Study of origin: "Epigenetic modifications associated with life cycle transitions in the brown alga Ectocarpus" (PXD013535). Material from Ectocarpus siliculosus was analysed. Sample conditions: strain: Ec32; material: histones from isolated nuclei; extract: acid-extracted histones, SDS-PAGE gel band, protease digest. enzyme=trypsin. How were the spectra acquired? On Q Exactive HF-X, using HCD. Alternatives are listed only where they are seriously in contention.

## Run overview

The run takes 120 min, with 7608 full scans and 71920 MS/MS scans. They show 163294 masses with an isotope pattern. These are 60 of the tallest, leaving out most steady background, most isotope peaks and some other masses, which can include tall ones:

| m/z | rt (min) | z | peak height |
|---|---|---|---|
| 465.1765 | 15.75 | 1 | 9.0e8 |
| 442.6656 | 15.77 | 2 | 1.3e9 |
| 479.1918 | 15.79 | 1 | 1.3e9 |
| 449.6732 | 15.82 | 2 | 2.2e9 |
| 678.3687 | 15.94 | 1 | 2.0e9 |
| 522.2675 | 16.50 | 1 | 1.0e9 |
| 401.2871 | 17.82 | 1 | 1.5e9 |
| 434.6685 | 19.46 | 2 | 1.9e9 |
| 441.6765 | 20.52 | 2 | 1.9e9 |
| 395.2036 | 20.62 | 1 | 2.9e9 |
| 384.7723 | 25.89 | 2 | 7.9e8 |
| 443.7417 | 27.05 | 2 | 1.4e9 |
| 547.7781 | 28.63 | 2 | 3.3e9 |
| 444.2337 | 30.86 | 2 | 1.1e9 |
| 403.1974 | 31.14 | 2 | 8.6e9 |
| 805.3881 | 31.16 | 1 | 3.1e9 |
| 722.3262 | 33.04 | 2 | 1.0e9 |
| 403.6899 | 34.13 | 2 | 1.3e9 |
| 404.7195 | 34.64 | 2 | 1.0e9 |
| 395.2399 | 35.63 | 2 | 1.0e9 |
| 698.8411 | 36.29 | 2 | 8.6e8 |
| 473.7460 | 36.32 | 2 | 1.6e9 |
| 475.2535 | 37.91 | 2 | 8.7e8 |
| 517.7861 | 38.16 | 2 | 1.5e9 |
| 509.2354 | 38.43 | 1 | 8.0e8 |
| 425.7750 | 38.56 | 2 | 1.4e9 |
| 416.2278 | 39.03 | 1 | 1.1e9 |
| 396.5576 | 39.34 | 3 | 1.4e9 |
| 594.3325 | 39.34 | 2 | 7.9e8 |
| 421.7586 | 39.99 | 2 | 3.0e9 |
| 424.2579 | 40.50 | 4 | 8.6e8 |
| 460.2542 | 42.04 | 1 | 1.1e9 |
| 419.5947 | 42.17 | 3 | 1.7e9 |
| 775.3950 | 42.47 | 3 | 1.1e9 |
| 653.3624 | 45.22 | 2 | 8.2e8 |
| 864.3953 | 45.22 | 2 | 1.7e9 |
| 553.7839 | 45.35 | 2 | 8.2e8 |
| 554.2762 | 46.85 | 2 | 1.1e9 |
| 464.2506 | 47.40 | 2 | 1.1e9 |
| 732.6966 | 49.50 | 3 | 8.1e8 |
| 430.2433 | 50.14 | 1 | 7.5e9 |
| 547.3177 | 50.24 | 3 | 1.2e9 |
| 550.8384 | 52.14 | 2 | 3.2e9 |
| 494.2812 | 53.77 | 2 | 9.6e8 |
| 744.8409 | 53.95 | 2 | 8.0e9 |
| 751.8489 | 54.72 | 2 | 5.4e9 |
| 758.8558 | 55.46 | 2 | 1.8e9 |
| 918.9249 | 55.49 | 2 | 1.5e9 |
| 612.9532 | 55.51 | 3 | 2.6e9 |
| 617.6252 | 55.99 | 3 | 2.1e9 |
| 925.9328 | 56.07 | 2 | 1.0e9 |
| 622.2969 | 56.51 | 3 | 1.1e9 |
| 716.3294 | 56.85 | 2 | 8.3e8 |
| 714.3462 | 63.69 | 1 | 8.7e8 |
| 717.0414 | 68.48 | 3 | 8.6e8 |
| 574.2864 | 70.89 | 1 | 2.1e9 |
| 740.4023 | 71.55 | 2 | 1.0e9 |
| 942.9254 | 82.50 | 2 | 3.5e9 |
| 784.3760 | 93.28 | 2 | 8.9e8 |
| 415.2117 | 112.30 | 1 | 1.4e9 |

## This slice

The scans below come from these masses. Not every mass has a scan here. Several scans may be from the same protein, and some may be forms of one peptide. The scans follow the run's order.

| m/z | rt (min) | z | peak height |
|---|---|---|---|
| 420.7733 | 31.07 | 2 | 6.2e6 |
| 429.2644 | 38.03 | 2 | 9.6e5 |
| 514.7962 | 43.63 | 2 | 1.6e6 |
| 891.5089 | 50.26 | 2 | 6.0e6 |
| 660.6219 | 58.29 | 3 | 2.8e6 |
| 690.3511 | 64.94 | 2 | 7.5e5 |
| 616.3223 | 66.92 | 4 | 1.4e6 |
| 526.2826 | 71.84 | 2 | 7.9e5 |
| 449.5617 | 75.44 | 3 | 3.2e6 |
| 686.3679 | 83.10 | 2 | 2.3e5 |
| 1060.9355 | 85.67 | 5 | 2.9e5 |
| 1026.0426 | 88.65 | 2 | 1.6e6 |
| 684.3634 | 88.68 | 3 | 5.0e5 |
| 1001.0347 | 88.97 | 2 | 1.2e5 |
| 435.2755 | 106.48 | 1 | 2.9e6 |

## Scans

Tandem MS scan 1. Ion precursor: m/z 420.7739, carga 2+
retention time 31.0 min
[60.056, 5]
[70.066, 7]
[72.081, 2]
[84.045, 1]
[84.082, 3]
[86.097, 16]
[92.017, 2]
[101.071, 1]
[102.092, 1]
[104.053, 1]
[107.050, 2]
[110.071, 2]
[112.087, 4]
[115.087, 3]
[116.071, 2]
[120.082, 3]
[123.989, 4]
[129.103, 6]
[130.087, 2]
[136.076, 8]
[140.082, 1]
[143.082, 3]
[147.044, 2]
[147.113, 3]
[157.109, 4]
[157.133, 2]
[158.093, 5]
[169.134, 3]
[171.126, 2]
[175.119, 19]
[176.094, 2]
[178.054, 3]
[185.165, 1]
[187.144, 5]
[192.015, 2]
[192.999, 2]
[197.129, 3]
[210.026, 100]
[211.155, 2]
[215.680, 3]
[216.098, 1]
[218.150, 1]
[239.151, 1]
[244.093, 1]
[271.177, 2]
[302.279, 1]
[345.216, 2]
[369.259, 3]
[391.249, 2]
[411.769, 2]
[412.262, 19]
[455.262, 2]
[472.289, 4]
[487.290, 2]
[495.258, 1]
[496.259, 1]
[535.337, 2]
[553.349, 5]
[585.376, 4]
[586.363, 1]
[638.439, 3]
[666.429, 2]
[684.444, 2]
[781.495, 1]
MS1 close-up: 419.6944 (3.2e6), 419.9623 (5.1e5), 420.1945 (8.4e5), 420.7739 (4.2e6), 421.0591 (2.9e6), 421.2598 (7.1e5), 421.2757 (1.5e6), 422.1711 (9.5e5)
Plausible peptides:
* RVLPSLR (95%)
Peak identities: 70.066 -> immonium P | 72.081 -> immonium V | 86.097 -> immonium L/I | 112.087 -> immonium R-NH3 | 157.109 -> y1-H2O | 158.093 -> y1-NH3 | 175.119 -> y1 | 239.151 -> b2-NH3 | 271.177 -> y2-NH3 | 369.259 -> b3 | 411.769 -> parent-H2O++ | 412.262 -> parent-NH3++ | 455.262 -> y4-NH3 | 472.289 -> y4 | 535.337 -> b5-H2O | 553.349 -> b5 | 585.376 -> y5 | 638.439 -> a6 | 666.429 -> b6 | 684.444 -> y6

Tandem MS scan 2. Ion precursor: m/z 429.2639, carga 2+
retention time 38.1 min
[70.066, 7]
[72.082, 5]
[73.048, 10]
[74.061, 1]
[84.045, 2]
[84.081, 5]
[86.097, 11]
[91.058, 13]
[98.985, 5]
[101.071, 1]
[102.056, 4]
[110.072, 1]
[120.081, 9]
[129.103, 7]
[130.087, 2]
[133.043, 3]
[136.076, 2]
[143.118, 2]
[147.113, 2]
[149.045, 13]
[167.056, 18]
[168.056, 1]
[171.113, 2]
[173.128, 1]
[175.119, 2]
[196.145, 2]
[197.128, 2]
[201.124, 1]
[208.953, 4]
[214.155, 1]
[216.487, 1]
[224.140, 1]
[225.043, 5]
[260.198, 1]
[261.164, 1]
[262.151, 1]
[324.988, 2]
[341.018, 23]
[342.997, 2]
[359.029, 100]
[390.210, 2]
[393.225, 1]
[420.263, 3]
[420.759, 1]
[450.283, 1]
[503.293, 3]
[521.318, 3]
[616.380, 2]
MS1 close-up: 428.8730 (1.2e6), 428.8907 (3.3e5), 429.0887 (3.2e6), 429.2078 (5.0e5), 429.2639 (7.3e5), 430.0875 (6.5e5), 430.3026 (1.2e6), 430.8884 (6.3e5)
Plausible peptides:
* QLLLQSR (80%)
Peak identities: 84.045 -> immonium Q-NH3 | 86.097 -> immonium L/I | 101.071 -> a1 | 175.119 -> y1 | 214.155 -> a2 | 224.140 -> b2-H2O | 262.151 -> y2 | 390.210 -> y3 | 420.263 -> parent-H2O++ | 503.293 -> y4 | 616.380 -> y5

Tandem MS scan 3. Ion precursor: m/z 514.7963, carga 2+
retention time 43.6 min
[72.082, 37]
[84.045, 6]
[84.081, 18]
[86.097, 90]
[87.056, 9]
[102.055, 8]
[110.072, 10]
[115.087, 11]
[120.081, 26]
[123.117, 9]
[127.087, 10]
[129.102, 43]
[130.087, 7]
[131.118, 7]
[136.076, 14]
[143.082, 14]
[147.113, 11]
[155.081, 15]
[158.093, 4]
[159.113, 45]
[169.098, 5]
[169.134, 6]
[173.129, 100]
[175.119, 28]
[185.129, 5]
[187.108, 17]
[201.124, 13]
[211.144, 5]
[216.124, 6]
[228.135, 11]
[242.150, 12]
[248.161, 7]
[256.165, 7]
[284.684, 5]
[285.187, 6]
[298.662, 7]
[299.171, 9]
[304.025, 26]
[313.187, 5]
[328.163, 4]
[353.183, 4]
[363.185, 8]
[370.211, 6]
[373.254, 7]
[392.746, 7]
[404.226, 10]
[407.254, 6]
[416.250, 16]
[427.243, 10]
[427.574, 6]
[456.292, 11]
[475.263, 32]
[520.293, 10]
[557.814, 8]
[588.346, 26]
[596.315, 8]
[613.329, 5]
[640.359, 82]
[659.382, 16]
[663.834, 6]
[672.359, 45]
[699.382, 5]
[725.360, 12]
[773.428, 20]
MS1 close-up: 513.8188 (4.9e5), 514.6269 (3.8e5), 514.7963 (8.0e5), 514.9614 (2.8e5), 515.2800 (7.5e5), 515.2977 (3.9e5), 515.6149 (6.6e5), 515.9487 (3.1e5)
Plausible peptides:
* AALNALASAAR (99%)
Peak identities: 86.097 -> immonium L/I | 87.056 -> immonium N | 115.087 -> a2 | 143.082 -> b2 | 158.093 -> y1-NH3 | 175.119 -> y1 | 256.165 -> b3 | 299.171 -> int. ALN | 353.183 -> b4-NH3 | 370.211 -> b4 | 404.226 -> y4 | 475.263 -> y5 | 588.346 -> y6 | 659.382 -> y7 | 773.428 -> y8

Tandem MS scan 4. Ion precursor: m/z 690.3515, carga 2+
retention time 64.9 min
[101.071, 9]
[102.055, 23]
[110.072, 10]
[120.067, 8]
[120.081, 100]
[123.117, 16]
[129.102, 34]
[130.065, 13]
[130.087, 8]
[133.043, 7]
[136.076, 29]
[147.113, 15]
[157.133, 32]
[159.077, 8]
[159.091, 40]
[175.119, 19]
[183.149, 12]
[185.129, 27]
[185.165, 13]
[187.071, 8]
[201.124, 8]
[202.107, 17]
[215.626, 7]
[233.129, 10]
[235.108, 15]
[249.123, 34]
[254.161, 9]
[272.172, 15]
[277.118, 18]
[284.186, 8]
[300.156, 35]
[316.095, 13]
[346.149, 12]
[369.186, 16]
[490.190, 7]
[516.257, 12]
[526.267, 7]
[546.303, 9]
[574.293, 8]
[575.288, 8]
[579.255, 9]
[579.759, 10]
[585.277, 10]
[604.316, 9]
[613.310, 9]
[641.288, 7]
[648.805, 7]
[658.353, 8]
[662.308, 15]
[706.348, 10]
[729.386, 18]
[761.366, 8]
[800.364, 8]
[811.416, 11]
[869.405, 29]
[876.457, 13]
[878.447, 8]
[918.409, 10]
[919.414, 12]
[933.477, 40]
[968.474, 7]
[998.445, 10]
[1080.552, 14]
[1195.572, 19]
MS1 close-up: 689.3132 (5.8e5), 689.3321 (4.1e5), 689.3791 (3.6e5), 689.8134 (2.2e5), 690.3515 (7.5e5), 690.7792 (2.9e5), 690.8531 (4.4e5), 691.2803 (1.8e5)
Plausible peptides:
* LADFGFARPVGET (99%)
Peak identities: 102.055 -> y1-H2O | 120.067 -> y1 | 120.081 -> immonium F | 157.133 -> a2 | 185.129 -> b2 | 300.156 -> b3 | 658.353 -> y6 | 729.386 -> y7 | 876.457 -> y8 | 878.447 -> b8 | 933.477 -> y9 | 1080.552 -> y10 | 1195.572 -> y11

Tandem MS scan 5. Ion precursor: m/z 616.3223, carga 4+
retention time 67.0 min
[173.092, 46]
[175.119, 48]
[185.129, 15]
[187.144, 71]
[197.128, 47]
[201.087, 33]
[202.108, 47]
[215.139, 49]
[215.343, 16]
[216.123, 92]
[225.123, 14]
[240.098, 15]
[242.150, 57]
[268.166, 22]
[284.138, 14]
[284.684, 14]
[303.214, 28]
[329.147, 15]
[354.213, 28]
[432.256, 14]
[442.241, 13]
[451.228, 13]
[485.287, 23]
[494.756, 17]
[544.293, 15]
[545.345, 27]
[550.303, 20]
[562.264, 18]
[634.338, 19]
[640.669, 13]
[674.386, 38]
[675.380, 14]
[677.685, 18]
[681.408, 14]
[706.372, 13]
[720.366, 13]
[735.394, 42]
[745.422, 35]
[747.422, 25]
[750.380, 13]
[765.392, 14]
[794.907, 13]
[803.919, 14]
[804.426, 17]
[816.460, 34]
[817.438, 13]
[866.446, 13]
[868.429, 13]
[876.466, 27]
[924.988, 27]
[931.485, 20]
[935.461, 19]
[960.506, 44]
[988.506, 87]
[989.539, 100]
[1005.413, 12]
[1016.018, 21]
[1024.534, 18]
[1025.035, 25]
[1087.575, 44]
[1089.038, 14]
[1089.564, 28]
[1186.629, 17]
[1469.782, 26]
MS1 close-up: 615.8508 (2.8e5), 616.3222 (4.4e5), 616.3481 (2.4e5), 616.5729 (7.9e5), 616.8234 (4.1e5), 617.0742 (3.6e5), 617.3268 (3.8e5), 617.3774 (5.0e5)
Plausible peptides:
* ITAEQALEHPWVVGDAAELEKR (99%)
Peak identities: 173.092 -> int. TA | 175.119 -> y1 | 185.129 -> int. AL | 187.144 -> a2 | 197.128 -> b2-H2O | 201.087 -> int. AE | 215.139 -> b2 | 268.166 -> b3-H2O | 284.138 -> int. PW | 303.214 -> y2 | 329.147 -> int. AEQ | 432.256 -> y3 | 451.228 -> int. ALEH | 494.756 -> y9++ | 544.293 -> y10++ | 545.345 -> y4 | 640.669 -> y17+++ | 674.386 -> y5 | 735.394 -> y13++ | 745.422 -> y6 | 794.907 -> y14-H2O++ | 803.919 -> y14++ | 804.426 -> y14++ isotope | 816.460 -> y7 | 868.429 -> y15++ | 924.988 -> y16++ | 931.485 -> y8 | 960.506 -> y17++ | 988.506 -> y9 | 1016.018 -> b19++ | 1024.534 -> y18++ | 1025.035 -> y18++ isotope | 1087.575 -> y10 | 1089.038 -> y19++ | 1186.629 -> y11 | 1469.782 -> y13

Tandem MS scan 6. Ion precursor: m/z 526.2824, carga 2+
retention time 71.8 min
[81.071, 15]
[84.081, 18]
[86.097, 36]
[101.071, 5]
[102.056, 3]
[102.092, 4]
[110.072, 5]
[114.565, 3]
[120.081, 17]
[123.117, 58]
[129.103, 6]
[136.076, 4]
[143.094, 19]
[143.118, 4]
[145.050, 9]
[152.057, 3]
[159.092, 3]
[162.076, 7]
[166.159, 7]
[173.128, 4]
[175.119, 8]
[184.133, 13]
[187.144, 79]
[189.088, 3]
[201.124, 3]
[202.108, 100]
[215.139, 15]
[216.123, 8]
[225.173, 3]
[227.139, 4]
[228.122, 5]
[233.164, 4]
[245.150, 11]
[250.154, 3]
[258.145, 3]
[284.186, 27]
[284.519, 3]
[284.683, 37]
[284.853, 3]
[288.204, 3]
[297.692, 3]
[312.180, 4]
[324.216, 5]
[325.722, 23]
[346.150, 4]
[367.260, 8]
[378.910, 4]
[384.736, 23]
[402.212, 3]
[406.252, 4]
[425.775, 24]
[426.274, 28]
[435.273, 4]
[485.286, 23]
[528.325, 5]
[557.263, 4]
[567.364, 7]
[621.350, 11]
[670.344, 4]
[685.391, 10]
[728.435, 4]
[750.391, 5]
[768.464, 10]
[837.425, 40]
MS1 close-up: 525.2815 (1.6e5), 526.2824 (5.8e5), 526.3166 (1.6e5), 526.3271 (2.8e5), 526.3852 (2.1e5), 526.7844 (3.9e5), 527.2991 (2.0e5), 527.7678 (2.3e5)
Plausible peptides:
* TLSEWFLR (99%)
Peak identities: 86.097 -> immonium L/I | 102.056 -> immonium E | 120.081 -> immonium F | 159.092 -> immonium W | 175.119 -> y1 | 187.144 -> a2 | 215.139 -> b2 | 288.204 -> y2 | 435.273 -> y3 | 621.350 -> y4 | 750.391 -> y5 | 837.425 -> y6

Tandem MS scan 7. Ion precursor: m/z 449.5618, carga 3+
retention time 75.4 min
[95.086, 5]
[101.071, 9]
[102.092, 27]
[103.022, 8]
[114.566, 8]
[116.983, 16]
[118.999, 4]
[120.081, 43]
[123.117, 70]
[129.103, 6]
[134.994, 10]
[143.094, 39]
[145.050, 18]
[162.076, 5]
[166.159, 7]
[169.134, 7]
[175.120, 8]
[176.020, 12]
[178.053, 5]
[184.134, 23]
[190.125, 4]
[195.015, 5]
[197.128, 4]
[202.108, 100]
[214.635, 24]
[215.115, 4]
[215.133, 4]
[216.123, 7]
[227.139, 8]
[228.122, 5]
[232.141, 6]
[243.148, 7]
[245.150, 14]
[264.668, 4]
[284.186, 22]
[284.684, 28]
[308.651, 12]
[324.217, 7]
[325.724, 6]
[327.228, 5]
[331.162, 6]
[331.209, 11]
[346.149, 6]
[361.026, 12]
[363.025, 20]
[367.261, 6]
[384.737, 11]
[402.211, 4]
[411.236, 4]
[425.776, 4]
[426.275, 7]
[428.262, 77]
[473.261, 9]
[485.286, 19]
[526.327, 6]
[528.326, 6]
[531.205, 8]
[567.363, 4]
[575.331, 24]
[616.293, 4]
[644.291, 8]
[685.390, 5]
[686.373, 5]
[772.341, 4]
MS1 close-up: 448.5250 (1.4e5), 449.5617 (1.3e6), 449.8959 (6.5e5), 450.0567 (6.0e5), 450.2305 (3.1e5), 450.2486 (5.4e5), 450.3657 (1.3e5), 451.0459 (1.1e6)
Plausible peptides: no reliable match

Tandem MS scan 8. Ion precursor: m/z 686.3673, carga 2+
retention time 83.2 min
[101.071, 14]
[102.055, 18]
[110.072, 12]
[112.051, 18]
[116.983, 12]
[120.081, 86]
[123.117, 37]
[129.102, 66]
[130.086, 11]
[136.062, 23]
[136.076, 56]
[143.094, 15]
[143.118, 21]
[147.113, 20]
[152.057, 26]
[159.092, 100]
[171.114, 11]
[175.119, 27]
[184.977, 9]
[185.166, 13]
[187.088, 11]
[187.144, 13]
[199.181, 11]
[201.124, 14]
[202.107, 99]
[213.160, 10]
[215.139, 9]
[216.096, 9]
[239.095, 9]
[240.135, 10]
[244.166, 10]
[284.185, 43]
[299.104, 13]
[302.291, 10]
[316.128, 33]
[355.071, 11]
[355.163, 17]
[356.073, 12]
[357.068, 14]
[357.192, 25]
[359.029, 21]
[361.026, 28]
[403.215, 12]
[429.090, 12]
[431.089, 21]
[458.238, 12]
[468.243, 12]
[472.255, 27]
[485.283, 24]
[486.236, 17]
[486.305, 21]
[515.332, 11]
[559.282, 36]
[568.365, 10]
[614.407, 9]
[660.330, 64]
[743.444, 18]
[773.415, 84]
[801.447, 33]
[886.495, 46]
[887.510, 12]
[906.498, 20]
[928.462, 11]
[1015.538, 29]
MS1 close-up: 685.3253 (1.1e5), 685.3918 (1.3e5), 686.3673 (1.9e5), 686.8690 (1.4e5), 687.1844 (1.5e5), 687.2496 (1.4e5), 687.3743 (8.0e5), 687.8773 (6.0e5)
Plausible peptides:
* GLWEILTSPAER (99%)
Peak identities: 102.055 -> immonium E | 143.118 -> a2 | 159.092 -> immonium W | 171.114 -> b2 | 175.119 -> y1 | 357.192 -> b3 | 458.238 -> a4 | 472.255 -> y4 | 486.236 -> b4 | 559.282 -> y5 | 660.330 -> y6 | 773.415 -> y7 | 886.495 -> y8 | 1015.538 -> y9

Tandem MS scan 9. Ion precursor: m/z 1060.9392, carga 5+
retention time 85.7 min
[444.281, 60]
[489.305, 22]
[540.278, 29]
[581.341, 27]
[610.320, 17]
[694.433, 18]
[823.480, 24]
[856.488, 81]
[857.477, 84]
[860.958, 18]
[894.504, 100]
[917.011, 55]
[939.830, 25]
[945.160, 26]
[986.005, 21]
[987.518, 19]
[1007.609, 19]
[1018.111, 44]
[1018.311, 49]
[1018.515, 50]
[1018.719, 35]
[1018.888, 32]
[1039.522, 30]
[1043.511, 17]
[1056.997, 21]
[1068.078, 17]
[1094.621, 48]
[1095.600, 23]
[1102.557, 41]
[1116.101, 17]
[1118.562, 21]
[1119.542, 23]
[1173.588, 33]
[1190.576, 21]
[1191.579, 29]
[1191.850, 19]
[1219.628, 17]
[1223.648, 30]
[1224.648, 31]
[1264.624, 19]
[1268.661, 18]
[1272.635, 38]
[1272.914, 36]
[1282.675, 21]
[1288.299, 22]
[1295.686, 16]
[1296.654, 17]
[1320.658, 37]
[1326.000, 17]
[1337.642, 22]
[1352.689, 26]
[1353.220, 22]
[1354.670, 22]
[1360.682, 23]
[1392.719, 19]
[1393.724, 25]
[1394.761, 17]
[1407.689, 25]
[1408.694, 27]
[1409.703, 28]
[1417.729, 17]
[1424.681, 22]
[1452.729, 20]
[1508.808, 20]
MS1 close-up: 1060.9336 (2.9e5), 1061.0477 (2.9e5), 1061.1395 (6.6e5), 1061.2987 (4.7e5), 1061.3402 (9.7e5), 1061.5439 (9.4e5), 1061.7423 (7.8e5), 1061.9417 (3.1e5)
Plausible peptides: no reliable match

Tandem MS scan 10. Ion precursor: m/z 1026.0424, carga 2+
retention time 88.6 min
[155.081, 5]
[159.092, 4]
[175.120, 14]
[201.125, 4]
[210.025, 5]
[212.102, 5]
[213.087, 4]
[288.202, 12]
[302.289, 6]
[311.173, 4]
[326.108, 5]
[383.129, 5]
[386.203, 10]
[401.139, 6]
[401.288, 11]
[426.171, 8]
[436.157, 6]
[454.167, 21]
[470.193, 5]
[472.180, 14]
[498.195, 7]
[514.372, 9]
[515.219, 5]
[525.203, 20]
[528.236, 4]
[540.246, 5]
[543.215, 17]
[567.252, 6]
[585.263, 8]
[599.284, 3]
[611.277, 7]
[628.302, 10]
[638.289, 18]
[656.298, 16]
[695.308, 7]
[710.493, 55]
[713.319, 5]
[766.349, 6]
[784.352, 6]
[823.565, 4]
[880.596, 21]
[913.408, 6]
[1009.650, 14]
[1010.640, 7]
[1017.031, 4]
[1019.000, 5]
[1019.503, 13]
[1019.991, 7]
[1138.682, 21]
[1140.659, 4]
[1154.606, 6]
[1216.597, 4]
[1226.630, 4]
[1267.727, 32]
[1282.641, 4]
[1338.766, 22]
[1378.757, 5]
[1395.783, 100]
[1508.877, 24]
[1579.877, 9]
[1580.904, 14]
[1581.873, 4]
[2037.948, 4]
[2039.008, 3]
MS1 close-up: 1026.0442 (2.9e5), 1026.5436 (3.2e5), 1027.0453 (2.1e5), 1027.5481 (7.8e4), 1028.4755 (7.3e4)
Plausible peptides:
* AGGGGGDALGAEEEGLPVLLLR (99%)
Peak identities: 175.120 -> y1 | 288.202 -> y2 | 401.288 -> y3 | 454.167 -> b7-H2O | 472.180 -> b7 | 514.372 -> y4 | 515.219 -> a8 | 525.203 -> b8-H2O | 543.215 -> b8 | 628.302 -> a9 | 638.289 -> b9-H2O | 656.298 -> b9 | 695.308 -> b10-H2O | 710.493 -> y6 | 713.319 -> b10 | 766.349 -> b11-H2O | 784.352 -> b11 | 823.565 -> y7 | 880.596 -> y8 | 913.408 -> b12 | 1009.650 -> y9 | 1017.031 -> parent-H2O++ | 1138.682 -> y10 | 1267.727 -> y11 | 1338.766 -> y12 | 1378.757 -> y13-NH3 | 1395.783 -> y13 | 1508.877 -> y14

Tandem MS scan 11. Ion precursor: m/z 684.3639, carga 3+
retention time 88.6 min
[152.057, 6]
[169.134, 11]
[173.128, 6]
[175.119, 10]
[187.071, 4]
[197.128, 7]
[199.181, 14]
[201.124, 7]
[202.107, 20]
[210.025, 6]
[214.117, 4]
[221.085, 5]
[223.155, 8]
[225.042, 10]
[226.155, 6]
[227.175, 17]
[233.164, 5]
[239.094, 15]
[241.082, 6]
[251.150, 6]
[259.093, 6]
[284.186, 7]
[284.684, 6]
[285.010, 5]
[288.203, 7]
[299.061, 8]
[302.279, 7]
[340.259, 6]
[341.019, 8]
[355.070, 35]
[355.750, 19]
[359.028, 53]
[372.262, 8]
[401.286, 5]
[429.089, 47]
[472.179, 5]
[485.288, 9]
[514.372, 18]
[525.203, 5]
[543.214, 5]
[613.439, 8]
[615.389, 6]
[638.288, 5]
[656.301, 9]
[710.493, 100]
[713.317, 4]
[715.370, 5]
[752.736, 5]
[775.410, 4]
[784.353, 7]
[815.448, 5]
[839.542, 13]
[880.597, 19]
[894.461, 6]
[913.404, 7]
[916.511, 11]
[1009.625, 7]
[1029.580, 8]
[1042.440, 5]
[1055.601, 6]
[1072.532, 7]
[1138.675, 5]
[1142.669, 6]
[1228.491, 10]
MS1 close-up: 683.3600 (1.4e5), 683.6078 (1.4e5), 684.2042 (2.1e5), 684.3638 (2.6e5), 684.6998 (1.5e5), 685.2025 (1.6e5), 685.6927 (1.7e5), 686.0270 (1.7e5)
Same neutral mass as scan 10, in a different charge state and at about the same time. Recurring here: that scan's b12, y1, y2, y3, y4, y6, y8 and y10.
Plausible peptides:
* AGGGGGDALGAEEEGLPVLLLR (99%)
Peak identities: 175.119 -> y1 | 288.203 -> y2 | 340.259 -> int. LLL | 355.750 -> y6++ | 401.286 -> y3 | 472.179 -> b7 | 514.372 -> y4 | 525.203 -> b8-H2O | 543.214 -> b8 | 613.439 -> y5 | 638.288 -> b9-H2O | 656.301 -> b9 | 710.493 -> y6 | 713.317 -> b10 | 784.353 -> b11 | 880.597 -> y8 | 913.404 -> b12 | 1009.625 -> y9 | 1042.440 -> b13 | 1138.675 -> y10 | 1228.491 -> b15

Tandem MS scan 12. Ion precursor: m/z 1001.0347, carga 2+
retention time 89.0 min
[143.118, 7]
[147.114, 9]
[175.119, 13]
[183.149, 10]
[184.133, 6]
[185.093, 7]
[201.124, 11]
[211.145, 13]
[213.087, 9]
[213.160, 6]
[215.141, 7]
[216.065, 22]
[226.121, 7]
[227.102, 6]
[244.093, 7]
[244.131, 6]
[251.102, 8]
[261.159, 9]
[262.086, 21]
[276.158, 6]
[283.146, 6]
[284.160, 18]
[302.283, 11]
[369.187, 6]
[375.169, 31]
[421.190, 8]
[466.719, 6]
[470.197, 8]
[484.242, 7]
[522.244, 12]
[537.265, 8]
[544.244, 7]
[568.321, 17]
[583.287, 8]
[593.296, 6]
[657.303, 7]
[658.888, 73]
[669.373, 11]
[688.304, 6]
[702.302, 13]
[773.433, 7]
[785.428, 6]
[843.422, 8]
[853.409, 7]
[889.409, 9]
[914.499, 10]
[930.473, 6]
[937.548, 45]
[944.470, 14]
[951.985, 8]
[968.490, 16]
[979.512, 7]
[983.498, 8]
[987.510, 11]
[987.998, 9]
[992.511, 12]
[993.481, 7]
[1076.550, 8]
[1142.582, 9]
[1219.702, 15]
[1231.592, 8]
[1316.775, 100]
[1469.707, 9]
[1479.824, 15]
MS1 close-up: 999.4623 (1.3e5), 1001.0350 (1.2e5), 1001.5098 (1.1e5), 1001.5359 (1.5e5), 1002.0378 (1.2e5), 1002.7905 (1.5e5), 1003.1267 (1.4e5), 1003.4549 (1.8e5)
Plausible peptides:
* TC[Carbamidomethyl]LFYPPLQVLTPQAPR (99%)
Peak identities: 175.119 -> y1 | 262.086 -> b2 | 375.169 -> b3 | 421.190 -> int. C[Carbamidomethyl]LF | 522.244 -> b4 | 568.321 -> y5 | 658.888 -> y12++ | 669.373 -> y6 | 992.511 -> parent-NH3++ | 1219.702 -> y11 | 1316.775 -> y12 | 1479.824 -> y13

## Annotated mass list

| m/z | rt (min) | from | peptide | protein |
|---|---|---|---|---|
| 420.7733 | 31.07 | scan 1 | RVLPSLR | USP domain-containing protein (D8LIA1) |
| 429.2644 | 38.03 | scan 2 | QLLLQSR (uncertain) | ATP-dependent proteinase, possible LON protease (D7FWB4), if the peptide is right |
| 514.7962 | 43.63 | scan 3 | AALNALASAAR | USP domain-containing protein (D8LIA1) |
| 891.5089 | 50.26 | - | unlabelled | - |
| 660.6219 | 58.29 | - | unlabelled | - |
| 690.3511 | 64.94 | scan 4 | LADFGFARPVGET | CAMK |
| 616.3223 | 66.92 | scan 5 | ITAEQALEHPWVVGDAAELEKR | CAMK |
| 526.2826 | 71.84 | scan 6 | TLSEWFLR | ATP-dependent proteinase, possible LON protease (D7FWB4) |
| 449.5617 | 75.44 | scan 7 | unlabelled | - |
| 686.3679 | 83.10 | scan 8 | GLWEILTSPAER | USP domain-containing protein (D8LIA1) |
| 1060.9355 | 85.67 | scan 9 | unlabelled | - |
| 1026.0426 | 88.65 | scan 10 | AGGGGGDALGAEEEGLPVLLLR | USP domain-containing protein (D8LIA1) |
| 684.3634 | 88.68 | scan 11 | AGGGGGDALGAEEEGLPVLLLR | USP domain-containing protein (D8LIA1) |
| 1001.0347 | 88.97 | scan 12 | TC[Carbamidomethyl]LFYPPLQVLTPQAPR | USP domain-containing protein (D8LIA1) |
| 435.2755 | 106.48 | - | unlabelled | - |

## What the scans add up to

- Scans 1, 3, 8, 10, 11 and 12: 5 peptides of USP domain-containing protein (Esi_0206_0060, D8LIA1). These scans cover residues 242-263, 319-330, 752-768, 1159-1169 and 1188-1194 of its 2111 residues.
- Scans 4 and 5: 2 peptides of non-specific serine/threonine protein kinase (CAMK, D8LK20). These scans cover residues 211-223 and 315-336 of its 421 residues.